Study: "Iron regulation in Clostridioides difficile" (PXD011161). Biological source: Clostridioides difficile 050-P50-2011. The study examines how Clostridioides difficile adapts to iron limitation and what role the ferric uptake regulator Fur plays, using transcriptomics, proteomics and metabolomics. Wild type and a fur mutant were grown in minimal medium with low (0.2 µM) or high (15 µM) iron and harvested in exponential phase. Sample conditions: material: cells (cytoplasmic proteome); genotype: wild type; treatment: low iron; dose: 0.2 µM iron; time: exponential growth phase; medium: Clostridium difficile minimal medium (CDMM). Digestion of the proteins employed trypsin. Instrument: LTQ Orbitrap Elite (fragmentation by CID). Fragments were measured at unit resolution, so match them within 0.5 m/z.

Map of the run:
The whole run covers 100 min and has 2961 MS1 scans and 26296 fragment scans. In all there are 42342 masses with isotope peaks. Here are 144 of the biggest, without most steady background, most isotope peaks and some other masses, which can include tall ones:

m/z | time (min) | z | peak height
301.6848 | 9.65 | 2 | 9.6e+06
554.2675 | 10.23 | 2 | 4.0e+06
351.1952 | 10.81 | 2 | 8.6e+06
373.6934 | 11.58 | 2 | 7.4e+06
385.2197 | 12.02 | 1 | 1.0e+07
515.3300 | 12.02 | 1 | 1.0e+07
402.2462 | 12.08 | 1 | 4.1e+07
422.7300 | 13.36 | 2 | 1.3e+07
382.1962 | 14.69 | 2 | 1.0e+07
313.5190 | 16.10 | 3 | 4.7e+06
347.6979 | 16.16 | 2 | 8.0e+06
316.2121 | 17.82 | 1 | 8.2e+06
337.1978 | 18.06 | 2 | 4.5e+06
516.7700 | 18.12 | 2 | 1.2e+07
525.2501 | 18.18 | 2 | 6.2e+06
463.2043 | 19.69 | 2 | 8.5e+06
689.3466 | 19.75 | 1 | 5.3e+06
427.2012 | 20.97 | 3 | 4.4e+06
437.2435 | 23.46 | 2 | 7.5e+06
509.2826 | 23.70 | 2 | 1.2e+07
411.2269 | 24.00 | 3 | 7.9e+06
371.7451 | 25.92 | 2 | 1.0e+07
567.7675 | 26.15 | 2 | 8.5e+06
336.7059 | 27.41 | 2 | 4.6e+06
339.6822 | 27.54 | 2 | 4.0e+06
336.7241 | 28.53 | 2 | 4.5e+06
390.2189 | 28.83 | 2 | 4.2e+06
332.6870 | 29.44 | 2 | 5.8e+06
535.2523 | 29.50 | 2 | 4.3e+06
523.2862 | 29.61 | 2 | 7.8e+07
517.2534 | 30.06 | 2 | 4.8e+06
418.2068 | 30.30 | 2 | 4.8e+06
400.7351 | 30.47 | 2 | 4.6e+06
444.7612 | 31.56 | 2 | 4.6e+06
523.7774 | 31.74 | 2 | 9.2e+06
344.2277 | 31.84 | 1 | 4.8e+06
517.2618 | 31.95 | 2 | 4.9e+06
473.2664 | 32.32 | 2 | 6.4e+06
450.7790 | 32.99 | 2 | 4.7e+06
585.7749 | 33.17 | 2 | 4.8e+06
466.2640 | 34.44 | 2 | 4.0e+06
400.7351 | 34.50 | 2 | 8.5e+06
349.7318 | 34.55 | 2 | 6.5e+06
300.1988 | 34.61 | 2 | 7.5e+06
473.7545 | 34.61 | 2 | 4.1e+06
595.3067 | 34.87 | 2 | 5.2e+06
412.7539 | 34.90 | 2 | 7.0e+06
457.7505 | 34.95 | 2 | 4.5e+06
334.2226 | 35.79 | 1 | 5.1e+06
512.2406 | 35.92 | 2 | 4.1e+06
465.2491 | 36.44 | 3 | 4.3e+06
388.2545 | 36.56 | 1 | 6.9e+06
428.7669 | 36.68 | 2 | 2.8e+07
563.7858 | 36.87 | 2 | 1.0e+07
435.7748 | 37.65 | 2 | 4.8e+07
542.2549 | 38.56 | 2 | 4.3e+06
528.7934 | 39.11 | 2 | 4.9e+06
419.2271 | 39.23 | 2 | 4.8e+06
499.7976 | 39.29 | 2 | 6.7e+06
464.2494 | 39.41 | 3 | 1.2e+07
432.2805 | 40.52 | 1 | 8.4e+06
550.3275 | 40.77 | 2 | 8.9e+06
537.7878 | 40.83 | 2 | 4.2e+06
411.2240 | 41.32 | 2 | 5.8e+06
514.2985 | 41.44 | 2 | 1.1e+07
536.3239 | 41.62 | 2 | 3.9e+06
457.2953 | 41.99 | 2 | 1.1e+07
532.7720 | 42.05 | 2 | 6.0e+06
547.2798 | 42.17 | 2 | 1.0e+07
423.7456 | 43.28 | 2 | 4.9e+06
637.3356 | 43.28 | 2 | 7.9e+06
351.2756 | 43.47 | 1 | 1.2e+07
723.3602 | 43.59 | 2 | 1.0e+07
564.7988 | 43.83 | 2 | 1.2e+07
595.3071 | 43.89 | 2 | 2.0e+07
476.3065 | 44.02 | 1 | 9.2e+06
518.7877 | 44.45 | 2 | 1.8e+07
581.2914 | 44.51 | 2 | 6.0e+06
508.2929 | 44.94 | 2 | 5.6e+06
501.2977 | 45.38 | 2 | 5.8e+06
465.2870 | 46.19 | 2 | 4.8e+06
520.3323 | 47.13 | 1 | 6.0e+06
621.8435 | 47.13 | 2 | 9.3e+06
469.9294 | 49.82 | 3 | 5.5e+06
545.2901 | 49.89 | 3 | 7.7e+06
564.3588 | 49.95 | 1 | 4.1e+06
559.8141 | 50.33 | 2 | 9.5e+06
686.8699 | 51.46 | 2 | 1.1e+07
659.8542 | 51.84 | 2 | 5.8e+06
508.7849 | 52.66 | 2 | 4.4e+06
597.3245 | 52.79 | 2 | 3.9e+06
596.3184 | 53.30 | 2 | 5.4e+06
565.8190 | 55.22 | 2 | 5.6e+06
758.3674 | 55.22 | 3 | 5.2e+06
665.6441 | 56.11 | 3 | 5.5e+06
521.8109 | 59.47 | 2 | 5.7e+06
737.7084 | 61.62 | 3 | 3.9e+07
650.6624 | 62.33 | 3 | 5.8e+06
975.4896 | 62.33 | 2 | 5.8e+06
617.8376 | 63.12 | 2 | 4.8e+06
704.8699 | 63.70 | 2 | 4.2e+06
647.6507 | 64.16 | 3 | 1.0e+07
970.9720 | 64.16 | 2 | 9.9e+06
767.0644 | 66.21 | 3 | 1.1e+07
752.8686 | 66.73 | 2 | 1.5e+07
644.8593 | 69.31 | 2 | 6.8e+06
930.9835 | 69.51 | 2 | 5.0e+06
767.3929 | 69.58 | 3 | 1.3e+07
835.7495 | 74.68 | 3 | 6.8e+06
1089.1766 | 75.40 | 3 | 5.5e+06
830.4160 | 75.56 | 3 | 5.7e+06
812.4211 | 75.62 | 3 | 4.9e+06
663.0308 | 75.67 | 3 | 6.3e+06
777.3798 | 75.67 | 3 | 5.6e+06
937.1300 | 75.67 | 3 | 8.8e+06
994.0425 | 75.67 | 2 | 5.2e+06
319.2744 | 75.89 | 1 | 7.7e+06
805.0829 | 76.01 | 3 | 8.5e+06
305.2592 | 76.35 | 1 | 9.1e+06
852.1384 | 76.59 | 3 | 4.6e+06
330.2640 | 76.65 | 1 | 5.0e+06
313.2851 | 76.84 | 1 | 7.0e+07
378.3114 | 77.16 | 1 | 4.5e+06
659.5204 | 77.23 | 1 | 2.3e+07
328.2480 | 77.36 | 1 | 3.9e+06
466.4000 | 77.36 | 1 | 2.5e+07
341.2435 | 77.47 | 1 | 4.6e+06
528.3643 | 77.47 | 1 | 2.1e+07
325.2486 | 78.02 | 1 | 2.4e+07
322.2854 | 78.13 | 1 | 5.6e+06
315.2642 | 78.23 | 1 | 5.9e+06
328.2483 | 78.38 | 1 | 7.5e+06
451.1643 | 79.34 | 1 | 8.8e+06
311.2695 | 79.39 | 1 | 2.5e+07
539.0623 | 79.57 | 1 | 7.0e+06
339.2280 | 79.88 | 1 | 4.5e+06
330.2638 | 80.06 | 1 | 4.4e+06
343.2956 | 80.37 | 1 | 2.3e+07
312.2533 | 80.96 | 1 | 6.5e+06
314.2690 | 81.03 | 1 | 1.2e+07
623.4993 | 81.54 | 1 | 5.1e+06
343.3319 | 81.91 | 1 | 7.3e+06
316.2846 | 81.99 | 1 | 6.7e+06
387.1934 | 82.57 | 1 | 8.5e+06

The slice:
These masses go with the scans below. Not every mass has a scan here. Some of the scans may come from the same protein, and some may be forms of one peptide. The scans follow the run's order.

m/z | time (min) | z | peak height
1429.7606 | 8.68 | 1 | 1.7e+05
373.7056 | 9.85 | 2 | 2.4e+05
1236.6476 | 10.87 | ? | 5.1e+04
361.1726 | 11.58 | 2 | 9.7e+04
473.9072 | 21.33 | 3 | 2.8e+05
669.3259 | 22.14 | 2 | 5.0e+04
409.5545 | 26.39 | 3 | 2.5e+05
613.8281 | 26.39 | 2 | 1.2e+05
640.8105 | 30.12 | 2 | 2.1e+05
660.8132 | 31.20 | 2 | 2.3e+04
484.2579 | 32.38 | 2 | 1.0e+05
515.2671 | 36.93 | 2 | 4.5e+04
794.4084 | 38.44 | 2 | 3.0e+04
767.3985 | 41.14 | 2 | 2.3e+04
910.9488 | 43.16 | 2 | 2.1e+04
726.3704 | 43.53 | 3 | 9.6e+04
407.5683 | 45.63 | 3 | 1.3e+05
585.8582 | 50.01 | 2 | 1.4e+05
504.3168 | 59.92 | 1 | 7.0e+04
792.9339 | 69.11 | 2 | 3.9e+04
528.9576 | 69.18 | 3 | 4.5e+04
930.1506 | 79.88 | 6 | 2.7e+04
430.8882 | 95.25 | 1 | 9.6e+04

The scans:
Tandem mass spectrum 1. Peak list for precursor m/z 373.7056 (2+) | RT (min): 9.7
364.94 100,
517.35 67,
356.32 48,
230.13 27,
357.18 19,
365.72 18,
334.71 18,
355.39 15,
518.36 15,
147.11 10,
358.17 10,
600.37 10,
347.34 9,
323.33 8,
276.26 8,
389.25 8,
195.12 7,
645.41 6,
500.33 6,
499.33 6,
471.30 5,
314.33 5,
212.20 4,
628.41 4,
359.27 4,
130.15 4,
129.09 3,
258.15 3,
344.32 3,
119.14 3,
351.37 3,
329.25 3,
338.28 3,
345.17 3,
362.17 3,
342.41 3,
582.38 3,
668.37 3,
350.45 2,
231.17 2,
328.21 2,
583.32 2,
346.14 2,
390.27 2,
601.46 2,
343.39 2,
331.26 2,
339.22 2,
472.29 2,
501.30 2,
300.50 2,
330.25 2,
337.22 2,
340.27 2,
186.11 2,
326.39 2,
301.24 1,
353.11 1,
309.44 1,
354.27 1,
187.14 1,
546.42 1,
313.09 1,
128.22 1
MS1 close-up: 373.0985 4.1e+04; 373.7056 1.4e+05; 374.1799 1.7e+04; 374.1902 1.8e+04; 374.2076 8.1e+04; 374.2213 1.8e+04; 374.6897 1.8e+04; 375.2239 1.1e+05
Peak annotations: y1 +K (147.11); y2 +E (276.26); y3 +I (389.25); y4 +Q (517.35); b3 +GAT (230.13); b5 +QI (471.30); b6 +E (600.37); y1-NH3 (130.15); y2-H2O (258.15); y4-H2O (499.33); y4-NH3 (500.33); b3-H2O (212.20); b6-H2O (582.38); prec-H2O++ (364.94); y3 M+1 (390.27); b5 M+1 (472.29); y4-NH3 M+1 (501.30); y4 M+1 (518.36); b6 M+1 (601.46)
Candidate: GATQIEK
How sure: 95%
Not ruled out: none

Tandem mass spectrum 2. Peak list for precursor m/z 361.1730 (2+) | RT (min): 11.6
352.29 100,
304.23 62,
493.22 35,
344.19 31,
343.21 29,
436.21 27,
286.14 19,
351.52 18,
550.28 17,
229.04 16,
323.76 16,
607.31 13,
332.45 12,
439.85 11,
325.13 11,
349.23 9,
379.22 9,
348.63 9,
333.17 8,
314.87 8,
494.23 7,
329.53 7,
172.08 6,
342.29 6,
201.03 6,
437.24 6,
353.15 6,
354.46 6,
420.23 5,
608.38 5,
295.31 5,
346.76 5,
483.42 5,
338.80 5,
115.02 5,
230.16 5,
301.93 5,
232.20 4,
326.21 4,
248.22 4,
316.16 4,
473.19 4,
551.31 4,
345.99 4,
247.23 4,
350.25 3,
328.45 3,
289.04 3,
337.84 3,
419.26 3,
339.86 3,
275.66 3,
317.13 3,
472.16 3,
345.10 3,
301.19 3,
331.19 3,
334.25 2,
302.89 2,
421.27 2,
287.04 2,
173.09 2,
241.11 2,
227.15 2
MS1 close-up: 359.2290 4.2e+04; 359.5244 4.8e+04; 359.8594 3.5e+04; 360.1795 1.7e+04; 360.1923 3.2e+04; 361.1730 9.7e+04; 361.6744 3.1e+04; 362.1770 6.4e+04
Peak annotations: -
Candidate: none found

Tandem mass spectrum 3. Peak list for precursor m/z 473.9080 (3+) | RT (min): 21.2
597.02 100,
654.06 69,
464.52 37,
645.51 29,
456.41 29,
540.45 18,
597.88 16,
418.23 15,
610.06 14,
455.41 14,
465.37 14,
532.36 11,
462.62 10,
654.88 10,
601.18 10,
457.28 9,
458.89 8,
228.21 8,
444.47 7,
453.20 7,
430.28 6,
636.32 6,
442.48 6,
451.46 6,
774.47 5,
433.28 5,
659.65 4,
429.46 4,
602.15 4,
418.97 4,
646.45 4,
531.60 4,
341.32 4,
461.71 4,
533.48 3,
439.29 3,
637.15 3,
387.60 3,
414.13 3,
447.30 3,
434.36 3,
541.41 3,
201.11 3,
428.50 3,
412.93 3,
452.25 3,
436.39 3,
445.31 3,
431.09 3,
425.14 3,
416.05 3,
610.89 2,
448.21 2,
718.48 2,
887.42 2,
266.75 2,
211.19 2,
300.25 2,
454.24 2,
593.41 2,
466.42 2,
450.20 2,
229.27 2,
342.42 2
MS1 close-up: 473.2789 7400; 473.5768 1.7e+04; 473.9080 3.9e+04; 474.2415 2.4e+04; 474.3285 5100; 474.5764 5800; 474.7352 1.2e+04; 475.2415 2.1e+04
Peak annotations: y4 (433.28); y5 +V (532.36); y6 +I (645.51); y11++ (610.06); b7 (774.47); b8 +I (887.42); b4-H2O (439.29); b11++ or y11-H2O++ (601.18); y5 M+1 (533.48); y6 M+1 (646.45)
Candidate: AEQKSDDIVNTAK as its M+1 isotope
How sure: 99%
Not ruled out: none

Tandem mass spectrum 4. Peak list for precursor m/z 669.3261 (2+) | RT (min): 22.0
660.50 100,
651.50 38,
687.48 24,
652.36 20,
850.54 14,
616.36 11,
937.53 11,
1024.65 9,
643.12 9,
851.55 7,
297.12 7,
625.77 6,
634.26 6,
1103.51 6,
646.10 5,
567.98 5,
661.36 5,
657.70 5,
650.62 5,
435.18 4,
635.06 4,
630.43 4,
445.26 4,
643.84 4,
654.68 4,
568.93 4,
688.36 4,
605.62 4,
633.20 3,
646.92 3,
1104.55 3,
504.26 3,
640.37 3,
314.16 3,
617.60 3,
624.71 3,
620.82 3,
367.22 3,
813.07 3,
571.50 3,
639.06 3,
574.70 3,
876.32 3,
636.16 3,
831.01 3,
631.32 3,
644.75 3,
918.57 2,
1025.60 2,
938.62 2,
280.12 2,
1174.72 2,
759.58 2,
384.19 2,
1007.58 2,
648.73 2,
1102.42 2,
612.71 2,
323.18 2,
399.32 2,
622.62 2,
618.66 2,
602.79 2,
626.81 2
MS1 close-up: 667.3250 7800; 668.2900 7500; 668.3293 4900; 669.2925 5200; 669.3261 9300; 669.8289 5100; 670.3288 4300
Peak annotations: y6 (630.43); y7 +G (687.48); y8 +Y (850.54); y9 +S (937.53); y10 +S (1024.65); b3 +QGQ (314.16); b6 +SSY (651.50); b3-NH3 (297.12); b4-NH3 (384.19); b6-NH3 (634.26); b11-NH3 (1103.51); prec-H2O++ (660.50); b6 M+1 (652.36); y7 M+1 (688.36); y8 M+1 (851.55); y9 M+1 (938.62); y10 M+1 (1025.60); b11-NH3 M+1 (1104.55)
Candidate: QGQSSYGGQNIAK
How sure: 99%
Not ruled out: none

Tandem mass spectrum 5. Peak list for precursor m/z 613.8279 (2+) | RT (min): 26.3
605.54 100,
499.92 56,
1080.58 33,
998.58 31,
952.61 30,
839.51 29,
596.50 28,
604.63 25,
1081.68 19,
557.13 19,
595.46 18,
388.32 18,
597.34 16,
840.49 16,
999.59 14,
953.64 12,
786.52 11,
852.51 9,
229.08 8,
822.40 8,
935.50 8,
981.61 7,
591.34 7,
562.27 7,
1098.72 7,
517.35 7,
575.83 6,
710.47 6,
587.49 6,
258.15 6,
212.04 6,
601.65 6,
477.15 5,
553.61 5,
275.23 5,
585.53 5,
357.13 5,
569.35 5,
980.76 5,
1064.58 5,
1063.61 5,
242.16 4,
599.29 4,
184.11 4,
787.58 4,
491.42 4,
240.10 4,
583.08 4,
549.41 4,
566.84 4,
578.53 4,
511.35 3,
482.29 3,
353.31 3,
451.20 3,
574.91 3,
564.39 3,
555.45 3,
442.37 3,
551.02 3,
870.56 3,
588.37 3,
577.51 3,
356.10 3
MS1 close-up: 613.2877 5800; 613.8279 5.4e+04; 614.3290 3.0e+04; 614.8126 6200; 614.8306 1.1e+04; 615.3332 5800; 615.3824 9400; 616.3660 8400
Peak annotations: y2 +QK (275.23); y3 +L (388.32); y4 +E (517.35); y6 +RI (786.52); y8 +PD (998.58); y8++ (499.92); y9++ +N (557.13); b2 +NN (229.08); b5 +PDR (597.34); b6 +I (710.47); b7 +E (839.51); b8 +L (952.61); b9 +Q (1080.58); y2-NH3 (258.15); y8-NH3 (981.61); b2-NH3 (212.04); b7-NH3 (822.40); b8-NH3 (935.50); b9-NH3 (1063.61); a5 (569.35); prec-H2O++ (604.63); y6 M+1 (787.58); b7 M+1 (840.49); b8 M+1 (953.64); y8 M+1 (999.59); b9 M+1 (1081.68)
Candidate: NNPDRIELQK
How sure: 99%
Not ruled out: none

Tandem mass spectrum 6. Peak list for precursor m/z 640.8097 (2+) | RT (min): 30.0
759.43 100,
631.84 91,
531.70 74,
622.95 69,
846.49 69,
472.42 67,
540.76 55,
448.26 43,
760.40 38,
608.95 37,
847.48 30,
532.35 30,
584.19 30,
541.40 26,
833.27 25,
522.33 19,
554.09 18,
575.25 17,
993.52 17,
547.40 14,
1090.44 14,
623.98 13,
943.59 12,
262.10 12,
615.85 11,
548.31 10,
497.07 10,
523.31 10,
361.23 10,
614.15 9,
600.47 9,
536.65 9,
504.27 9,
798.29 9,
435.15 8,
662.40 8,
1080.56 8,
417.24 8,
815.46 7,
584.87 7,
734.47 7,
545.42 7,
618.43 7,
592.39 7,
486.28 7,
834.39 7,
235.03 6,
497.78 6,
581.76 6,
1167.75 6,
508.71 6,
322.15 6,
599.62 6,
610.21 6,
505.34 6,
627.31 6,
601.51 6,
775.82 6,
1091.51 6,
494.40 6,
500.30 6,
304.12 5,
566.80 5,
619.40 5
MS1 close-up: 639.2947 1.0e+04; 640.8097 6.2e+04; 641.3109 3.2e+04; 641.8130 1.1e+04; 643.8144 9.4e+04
Peak annotations: y2 +SR (262.10); y3 +V (361.23); y4 +S (448.26); y5 +V (547.40); y6 +D (662.40); y7 +P (759.43); y8 +S (846.49); y9 +M(ox) (993.52); y10 +S (1080.56); y10++ (540.76); y11++ +S (584.19); b4 (435.15); b5 +S (522.33); b7 +PD (734.47); b8 +V (833.27); y11-H2O++ (575.25); b4-H2O (417.24); b5-H2O (504.27); b8-H2O (815.46); a5 (494.40); prec-H2O++ (631.84); y7 M+1 (760.40); b8 M+1 (834.39); y8 M+1 (847.48)
Candidate: ISSM(ox)SPDVSVSR
How sure: 99%
Not ruled out: none

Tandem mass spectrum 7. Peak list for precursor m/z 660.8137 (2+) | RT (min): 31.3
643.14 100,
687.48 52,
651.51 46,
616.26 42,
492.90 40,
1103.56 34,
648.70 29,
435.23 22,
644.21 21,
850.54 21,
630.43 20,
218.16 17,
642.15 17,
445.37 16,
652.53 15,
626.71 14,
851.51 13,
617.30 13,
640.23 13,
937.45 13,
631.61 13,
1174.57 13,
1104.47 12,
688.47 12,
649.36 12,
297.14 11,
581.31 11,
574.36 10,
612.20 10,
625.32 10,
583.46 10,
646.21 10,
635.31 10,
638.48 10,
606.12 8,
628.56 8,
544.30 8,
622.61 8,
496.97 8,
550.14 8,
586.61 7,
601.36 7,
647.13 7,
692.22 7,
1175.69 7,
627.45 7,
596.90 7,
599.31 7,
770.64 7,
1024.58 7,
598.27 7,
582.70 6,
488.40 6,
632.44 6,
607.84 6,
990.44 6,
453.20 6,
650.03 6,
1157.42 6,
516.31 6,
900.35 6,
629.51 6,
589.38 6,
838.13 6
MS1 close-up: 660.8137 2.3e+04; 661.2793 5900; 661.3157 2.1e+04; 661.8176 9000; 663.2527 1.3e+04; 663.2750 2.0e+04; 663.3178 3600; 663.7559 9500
Compared with scan 4, this peptide measures about 17.02 Da lighter. Shared peaks include that scan's y6, y7, y8, y9 and y10. Shifted by that mass: scan 4's b3 to 297.14.
Peak annotations: y2 +AK (218.16); y4 +NI (445.37); y6 +GQ (630.43); y7 +G (687.48); y8 +Y (850.54); y9 +S (937.45); y10 +S (1024.58); b3 +(pyro)-QGQ (297.14); b10 (990.44); b11 +I (1103.56); b12 +A (1174.57); b5-H2O (453.20); b6-H2O (616.26); prec-H2O++ (651.51); y7 M+1 (688.47); y8 M+1 (851.51); b11 M+1 (1104.47); b12 M+1 (1175.69)
Candidate: (pyro)-QGQSSYGGQNIAK
How sure: 99%
Not ruled out: none

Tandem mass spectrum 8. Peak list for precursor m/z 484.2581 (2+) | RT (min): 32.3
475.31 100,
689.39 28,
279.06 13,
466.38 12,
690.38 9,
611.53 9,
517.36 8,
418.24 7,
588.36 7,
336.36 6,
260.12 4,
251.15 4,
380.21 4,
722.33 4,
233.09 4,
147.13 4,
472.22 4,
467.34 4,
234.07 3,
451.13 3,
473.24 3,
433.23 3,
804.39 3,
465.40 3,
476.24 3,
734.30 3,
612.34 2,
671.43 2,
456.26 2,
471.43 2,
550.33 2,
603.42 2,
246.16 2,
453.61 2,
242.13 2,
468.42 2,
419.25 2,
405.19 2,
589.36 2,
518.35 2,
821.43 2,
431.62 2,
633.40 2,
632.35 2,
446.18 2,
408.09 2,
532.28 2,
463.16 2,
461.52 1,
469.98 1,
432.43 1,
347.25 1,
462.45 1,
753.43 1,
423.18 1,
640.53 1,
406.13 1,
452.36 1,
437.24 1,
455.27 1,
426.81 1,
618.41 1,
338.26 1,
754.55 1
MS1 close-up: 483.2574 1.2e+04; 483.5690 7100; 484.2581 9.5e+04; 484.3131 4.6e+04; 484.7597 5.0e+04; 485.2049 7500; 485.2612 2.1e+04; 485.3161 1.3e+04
Peak annotations: y1 +K (147.13); y4 +AIS (418.24); y5 +V (517.36); y6 +A (588.36); y7 +T (689.39); y8 +D (804.39); b2 +YD (279.06); b3 +T (380.21); b4 +A (451.13); b5 +V (550.33); b7 +AI (734.30); y7-H2O (671.43); b4-H2O (433.23); a2 (251.15); prec-H2O++ (475.31); y4 M+1 (419.25); y5 M+1 (518.35); y6 M+1 (589.36); y7 M+1 (690.38)
Candidate: YDTAVAISK
How sure: 99%
Not ruled out: none

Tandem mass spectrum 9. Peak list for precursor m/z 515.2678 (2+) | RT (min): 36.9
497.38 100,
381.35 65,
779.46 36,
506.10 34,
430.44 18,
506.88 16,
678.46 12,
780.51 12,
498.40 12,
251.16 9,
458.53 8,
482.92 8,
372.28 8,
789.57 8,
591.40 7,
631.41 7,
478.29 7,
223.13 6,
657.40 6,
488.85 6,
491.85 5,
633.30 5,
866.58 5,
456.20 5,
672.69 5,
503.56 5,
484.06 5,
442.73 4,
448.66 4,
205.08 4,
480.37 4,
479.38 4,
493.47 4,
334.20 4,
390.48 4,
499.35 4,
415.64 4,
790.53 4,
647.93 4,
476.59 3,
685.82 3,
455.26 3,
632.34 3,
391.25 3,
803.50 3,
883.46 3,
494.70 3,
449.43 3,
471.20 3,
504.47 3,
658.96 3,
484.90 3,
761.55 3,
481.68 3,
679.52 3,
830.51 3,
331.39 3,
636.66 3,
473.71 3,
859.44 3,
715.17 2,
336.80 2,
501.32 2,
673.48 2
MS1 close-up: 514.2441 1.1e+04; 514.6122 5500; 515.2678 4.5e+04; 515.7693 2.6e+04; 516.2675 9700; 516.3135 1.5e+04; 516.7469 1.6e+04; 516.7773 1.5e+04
Peak annotations: y4 (478.29); y5 +L (591.40); y6 +S (678.46); y7 +T (779.46); y8 +S (866.58); b2 +YS (251.16); b8 (883.46); y7-H2O (761.55); y7-H2O++ (381.35); b3-H2O (334.20); a2 (223.13); prec-H2O++ (506.10); y6 M+1 (679.52); y7 M+1 (780.51)
Candidate: YSTSLM(ox)IAK
How sure: 99%
Not ruled out: none

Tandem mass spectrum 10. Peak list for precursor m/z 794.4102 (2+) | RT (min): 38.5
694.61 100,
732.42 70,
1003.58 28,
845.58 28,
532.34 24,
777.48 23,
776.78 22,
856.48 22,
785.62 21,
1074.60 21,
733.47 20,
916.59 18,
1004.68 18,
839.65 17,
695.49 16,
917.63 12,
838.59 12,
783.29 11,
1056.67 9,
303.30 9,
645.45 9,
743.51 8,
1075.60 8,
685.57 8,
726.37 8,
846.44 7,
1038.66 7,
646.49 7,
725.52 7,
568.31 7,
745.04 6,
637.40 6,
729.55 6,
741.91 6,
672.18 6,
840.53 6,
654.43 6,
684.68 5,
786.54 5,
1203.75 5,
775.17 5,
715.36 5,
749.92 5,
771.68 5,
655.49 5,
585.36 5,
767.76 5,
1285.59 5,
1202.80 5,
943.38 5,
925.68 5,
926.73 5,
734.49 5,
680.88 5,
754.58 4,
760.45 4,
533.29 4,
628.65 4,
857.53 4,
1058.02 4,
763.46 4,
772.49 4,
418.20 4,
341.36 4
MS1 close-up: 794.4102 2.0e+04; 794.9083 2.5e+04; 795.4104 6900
Peak annotations: y2 +QR (303.30); y3 +D (418.20); y4 +N (532.34); y5 +I (645.45); y6 +S (732.42); y7 +I (845.58); y8 +A (916.59); y9 +S (1003.58); y10 +A (1074.60); y11 +Q (1202.80); y12++ +A (637.40); b6 (585.36); b8 +SA (743.51); b9 +I (856.48); b11 +SI (1056.67); b13 +ND (1285.59); b6-NH3 (568.31); b7-H2O (654.43); b8-H2O (725.52); b8-NH3 (726.37); b9-H2O (838.59); b10-H2O (925.68); b11-H2O (1038.66); prec-H2O++ (785.62); y4 M+1 (533.29); y6 M+1 (733.47); y7 M+1 (846.44); b9 M+1 (857.53); y8 M+1 (917.63); y9 M+1 (1004.68); y10 M+1 (1075.60)
Candidate: LNSAQASAISINDQR
How sure: 99%
Not ruled out: none

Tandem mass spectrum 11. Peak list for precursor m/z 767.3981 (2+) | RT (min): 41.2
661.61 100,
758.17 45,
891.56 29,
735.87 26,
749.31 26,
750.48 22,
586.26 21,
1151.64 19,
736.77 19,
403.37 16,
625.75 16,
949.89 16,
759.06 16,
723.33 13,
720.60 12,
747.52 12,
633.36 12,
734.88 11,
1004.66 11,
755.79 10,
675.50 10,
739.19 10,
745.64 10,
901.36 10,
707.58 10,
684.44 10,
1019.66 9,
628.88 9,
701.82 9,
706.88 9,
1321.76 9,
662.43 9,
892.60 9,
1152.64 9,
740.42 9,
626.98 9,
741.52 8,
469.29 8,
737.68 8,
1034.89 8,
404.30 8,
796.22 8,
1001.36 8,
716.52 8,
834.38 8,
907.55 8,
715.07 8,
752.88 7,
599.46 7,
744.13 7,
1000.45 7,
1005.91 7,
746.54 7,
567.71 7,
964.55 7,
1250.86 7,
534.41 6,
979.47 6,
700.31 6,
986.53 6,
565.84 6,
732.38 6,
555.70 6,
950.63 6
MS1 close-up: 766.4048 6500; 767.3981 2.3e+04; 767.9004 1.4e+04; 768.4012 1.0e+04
Peak annotations: y5 (534.41); y6 +V (633.36); y7 +S (720.60); y8 +N (834.38); y9 +G (891.56); y10 +L (1004.66); y11 +M(ox) (1151.64); y12 +V (1250.86); y13++ +V (675.50); b7 (700.31); b9 +NS (901.36); b10 +V (1000.45); y10-H2O (986.53); y14-H2O++ (715.07); prec-H2O++ (758.17); y9 M+1 (892.60); y11 M+1 (1152.64)
Candidate: SPVVM(ox)LGNSVTSAQK
How sure: 99%
Not ruled out: none

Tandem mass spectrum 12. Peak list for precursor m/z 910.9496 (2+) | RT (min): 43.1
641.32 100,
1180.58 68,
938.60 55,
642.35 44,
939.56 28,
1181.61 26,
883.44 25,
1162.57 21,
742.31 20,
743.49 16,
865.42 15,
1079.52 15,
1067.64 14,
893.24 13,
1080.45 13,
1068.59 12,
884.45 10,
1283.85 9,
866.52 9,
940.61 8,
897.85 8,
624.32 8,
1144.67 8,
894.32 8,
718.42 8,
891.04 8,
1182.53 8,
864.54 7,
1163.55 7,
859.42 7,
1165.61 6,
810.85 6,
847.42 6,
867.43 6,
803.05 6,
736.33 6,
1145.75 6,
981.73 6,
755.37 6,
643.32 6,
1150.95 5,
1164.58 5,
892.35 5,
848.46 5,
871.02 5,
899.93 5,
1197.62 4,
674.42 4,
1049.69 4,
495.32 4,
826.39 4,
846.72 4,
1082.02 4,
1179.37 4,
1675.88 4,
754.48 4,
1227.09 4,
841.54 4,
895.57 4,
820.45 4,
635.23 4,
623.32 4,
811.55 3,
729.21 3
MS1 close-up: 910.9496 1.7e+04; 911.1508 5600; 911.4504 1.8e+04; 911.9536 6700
Peak annotations: y6 (641.32); y7 +T (742.31); y8 +V (841.54); y9 +P (938.60); y10 +E (1067.64); y12 +SE (1283.85); y15++ +YSS (810.85); b7 (754.48); b8 +E (883.44); b10 +PV (1079.52); b11 +T (1180.58); y6-H2O (623.32); y6-NH3 (624.32); y10-H2O (1049.69); b7-H2O (736.33); b8-H2O (865.42); b11-H2O (1162.57); y6 M+1 (642.35); b8-H2O M+1 (866.52); b8 M+1 (884.45); y9 M+1 (939.56); b11-H2O M+1 (1163.55); b11 M+1 (1181.61)
Candidate: SLYSSSEEPVTPPSNVK
How sure: 99%
Not ruled out: none

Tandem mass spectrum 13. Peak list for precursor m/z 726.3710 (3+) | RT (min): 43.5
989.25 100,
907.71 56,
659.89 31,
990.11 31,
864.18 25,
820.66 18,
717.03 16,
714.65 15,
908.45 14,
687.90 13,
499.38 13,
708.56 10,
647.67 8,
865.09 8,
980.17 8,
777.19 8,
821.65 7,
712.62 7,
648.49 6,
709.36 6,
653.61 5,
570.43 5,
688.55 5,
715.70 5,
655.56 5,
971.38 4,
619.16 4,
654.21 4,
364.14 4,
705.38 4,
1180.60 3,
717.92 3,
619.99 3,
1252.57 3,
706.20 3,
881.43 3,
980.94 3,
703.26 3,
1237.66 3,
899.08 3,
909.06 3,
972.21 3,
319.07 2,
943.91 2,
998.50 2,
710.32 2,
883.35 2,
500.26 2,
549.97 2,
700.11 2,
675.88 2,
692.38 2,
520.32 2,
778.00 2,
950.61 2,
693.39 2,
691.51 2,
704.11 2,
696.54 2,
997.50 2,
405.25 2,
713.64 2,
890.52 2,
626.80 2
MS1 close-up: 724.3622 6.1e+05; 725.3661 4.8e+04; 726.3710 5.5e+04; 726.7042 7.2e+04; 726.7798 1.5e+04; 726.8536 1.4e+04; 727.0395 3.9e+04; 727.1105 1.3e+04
Relative to scan 12, the neutral mass is about 356.21 Da heavier. Shared peaks include that scan's b8 and b11. Moved by the same mass, divided by the ion's charge: that scan's y6 to 997.50 (y9 here), y15++ to 989.25 (y18++ here).
Peak annotations: y9 (997.50); y9++ (499.38); y10++ +T (549.97); y12++ +PV (647.67); y13++ +E (712.62); y14++ +E (777.19); y15++ +S (820.66); y16++ +S (864.18); y17++ +S (907.71); y18++ +Y (989.25); y18+++ (659.89); b3 +SLY (364.14); b8 (883.35); b11 +PVT (1180.60); b13++ +PP (687.90); b5-H2O (520.32); y18-H2O++ or b9 (980.17)
Candidate: SLYSSSEEPVTPPSNVKVEK
How sure: 99%
Not ruled out: none

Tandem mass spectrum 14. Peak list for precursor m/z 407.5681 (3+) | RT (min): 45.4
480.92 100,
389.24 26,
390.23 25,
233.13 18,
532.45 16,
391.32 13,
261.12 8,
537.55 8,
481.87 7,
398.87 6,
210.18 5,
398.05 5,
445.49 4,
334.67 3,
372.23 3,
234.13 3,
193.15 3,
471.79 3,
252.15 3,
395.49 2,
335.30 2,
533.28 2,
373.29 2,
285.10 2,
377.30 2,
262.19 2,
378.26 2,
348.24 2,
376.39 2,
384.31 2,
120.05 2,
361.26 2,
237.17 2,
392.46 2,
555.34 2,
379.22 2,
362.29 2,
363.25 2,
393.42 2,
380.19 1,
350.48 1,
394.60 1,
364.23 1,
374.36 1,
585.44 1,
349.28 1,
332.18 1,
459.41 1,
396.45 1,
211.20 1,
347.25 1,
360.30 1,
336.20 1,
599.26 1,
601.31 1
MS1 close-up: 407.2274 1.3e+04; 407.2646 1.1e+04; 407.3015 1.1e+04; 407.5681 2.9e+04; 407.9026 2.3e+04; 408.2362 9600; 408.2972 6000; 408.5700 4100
Peak annotations: -
Candidate: not identified

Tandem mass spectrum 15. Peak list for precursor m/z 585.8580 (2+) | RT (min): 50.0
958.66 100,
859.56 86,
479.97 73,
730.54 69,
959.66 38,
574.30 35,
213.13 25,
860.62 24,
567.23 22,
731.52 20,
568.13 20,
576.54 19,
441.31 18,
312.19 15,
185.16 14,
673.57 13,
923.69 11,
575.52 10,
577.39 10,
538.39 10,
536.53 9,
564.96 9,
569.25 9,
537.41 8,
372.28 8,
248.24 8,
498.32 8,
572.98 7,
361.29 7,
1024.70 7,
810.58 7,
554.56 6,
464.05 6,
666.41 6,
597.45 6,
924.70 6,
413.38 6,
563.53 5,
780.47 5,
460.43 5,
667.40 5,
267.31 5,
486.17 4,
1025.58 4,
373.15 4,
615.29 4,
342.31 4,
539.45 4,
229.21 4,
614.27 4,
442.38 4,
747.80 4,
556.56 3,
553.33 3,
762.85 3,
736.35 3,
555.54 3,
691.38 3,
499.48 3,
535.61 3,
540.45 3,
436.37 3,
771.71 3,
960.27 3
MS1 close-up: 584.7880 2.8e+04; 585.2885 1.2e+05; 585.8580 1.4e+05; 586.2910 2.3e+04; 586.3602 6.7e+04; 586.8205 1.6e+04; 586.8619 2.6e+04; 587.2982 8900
Peak annotations: y2 +TK (248.24); y3 +I (361.29); y4 +V (460.43); y5 +N (574.30); y6 +V (673.57); y7 +G (730.54); y8 +E (859.56); y9 +V (958.66); y9++ (479.97); y10++ +L (536.53); b2 +VL (213.13); b3 +V (312.19); b4 +E (441.31); b5 +G (498.32); b6 +V (597.45); b8 +NV (810.58); b9 +I (923.69); b10 +T (1024.70); y5-H2O (556.56); a2 (185.16); a4 (413.38); b5 M+1 (499.48); y7 M+1 (731.52); y8 M+1 (860.62); b9 M+1 (924.70); y9 M+1 (959.66); b10 M+1 (1025.58)
Candidate: VLVEGVNVITK
How sure: 99%
Not ruled out: none

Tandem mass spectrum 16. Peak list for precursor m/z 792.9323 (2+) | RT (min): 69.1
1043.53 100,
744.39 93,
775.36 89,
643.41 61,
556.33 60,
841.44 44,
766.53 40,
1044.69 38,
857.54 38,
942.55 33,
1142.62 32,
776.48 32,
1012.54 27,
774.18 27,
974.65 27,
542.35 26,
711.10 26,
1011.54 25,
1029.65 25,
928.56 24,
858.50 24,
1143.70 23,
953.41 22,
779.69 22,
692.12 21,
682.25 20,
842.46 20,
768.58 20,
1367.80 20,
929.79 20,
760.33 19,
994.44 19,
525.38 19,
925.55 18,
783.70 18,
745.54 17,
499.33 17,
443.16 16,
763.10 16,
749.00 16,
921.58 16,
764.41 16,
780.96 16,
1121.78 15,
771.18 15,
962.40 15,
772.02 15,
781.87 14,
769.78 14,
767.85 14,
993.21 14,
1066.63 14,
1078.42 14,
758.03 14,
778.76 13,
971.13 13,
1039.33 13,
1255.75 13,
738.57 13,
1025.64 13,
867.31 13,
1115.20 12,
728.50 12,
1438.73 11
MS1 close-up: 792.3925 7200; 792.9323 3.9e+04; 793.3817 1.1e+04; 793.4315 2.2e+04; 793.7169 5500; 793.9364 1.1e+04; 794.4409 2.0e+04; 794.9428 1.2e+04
Peak annotations: y5 (499.33); y6 +G (556.33); y7 +S (643.41); y8 +T (744.39); y9 +L (857.54); y10 +A (928.56); y11 +D (1043.53); y12 +V (1142.62); y13 +L (1255.75); b4 (443.16); b5 +V (542.35); b7 +DA (728.50); b8 +L (841.44); b9 +T (942.55); b10 +S (1029.65); b14 (1367.80); b15 +A (1438.73); b9-NH3 (925.55); b10-H2O (1011.54); b10-NH3 (1012.54); y8 M+1 (745.54); b8 M+1 (842.46); y9 M+1 (858.50); y11 M+1 (1044.69); y12 M+1 (1143.70)
Candidate: SNQLVDALTSGPLAAK
How sure: 99%
Not ruled out: none

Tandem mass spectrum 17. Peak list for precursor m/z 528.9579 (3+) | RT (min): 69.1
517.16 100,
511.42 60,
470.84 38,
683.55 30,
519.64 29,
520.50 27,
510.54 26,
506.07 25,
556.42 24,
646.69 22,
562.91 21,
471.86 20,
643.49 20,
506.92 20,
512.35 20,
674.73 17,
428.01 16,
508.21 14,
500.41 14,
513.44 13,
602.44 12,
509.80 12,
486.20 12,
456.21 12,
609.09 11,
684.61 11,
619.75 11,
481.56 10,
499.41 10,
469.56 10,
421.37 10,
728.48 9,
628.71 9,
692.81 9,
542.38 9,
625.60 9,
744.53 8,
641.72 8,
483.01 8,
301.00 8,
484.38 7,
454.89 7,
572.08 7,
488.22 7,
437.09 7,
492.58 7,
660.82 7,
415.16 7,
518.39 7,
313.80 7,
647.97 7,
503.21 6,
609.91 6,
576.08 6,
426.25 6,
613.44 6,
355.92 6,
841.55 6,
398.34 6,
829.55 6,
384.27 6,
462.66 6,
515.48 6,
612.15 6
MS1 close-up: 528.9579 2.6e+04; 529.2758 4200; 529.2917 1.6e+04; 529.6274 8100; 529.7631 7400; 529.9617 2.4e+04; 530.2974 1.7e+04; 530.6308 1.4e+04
The same neutral mass as scan 16, in a different charge state and at about the same time. The peaks in common include scan 16's b5, b7, b8, y5, y6, y7 and y8.
Peak annotations: y5 (499.41); y6 +G (556.42); y7 +S (643.49); y8 +T (744.53); y12++ (572.08); y13++ +L (628.71); b5 (542.38); b7 +DA (728.48); b8 +L (841.55); b8++ (421.37); b10++ +TS (515.48); y4-H2O (384.27); y14-H2O++ (683.55); b4-NH3 (426.25)
Candidate: SNQLVDALTSGPLAAK
How sure: 99%
Not ruled out: none

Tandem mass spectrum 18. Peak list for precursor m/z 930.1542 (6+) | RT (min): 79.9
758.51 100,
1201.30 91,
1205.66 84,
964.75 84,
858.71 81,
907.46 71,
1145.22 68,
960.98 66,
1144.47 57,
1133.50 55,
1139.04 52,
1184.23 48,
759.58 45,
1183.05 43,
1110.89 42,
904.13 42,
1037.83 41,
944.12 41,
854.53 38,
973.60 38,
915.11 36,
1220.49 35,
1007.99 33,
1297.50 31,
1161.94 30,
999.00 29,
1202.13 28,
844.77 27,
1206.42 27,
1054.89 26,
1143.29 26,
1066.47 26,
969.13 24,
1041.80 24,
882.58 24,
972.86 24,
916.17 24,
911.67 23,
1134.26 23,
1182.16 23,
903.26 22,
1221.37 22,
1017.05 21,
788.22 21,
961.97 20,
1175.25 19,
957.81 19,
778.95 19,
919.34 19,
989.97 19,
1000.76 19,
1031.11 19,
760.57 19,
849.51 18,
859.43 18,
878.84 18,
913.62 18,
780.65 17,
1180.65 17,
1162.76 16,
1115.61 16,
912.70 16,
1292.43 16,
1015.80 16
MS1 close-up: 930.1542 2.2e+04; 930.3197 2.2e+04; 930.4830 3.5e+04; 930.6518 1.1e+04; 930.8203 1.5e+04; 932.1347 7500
Peak annotations: -
Candidate: not identified

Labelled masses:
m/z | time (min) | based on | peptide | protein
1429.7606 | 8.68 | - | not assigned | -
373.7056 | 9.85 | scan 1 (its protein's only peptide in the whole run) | GATQIEK | sphS (rests on one peptide)
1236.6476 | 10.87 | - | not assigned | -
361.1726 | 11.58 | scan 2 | not assigned | -
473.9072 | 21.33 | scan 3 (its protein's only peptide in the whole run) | AEQKSDDIVNTAK as its M+1 isotope | atpF (rests on one peptide)
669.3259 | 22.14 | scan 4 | QGQSSYGGQNIAK | Cell wall-binding glycosyl-hydrolase Cwp19 (A0A9P3YTN3)
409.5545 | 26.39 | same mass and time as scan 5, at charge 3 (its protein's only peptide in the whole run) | NNPDRIELQK | rpmG (rests on one peptide)
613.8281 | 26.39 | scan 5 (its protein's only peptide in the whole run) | NNPDRIELQK | rpmG (rests on one peptide)
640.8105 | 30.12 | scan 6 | ISSM(ox)SPDVSVSR | lon
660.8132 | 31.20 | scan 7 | (pyro)-QGQSSYGGQNIAK | Cell wall-binding glycosyl-hydrolase Cwp19 (A0A9P3YTN3)
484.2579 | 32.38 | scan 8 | YDTAVAISK | Cell wall-binding glycosyl-hydrolase Cwp19 (A0A9P3YTN3)
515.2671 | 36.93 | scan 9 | YSTSLM(ox)IAK | Cell wall-binding glycosyl-hydrolase Cwp19 (A0A9P3YTN3)
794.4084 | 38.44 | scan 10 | LNSAQASAISINDQR | DUF881 domain-containing protein (A0A9P3TXV2)
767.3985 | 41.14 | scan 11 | SPVVM(ox)LGNSVTSAQK | Cell wall-binding glycosyl-hydrolase Cwp19 (A0A9P3YTN3)
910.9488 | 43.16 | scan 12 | SLYSSSEEPVTPPSNVK | Cell wall-binding glycosyl-hydrolase Cwp19 (A0A9P3YTN3)
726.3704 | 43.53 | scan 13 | SLYSSSEEPVTPPSNVKVEK | Cell wall-binding glycosyl-hydrolase Cwp19 (A0A9P3YTN3)
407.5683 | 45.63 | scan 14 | not assigned | -
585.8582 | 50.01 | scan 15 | VLVEGVNVITK | rplX
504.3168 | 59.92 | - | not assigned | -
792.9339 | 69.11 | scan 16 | SNQLVDALTSGPLAAK | Cell wall-binding glycosyl-hydrolase Cwp19 (A0A9P3YTN3)
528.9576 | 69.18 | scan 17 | SNQLVDALTSGPLAAK | Cell wall-binding glycosyl-hydrolase Cwp19 (A0A9P3YTN3)
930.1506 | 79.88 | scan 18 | not assigned | -
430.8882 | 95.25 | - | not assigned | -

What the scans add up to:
- Scans 4, 7, 8, 9, 11, 12, 13, 16 and 17: 7 peptides of Cell wall-binding glycosyl-hydrolase Cwp19 (KRQ00_003066, A0A9P3YTN3). These scans cover residues 334-346, 384-403, 410-418, 512-520, 640-655 and 658-672 of its 703 residues.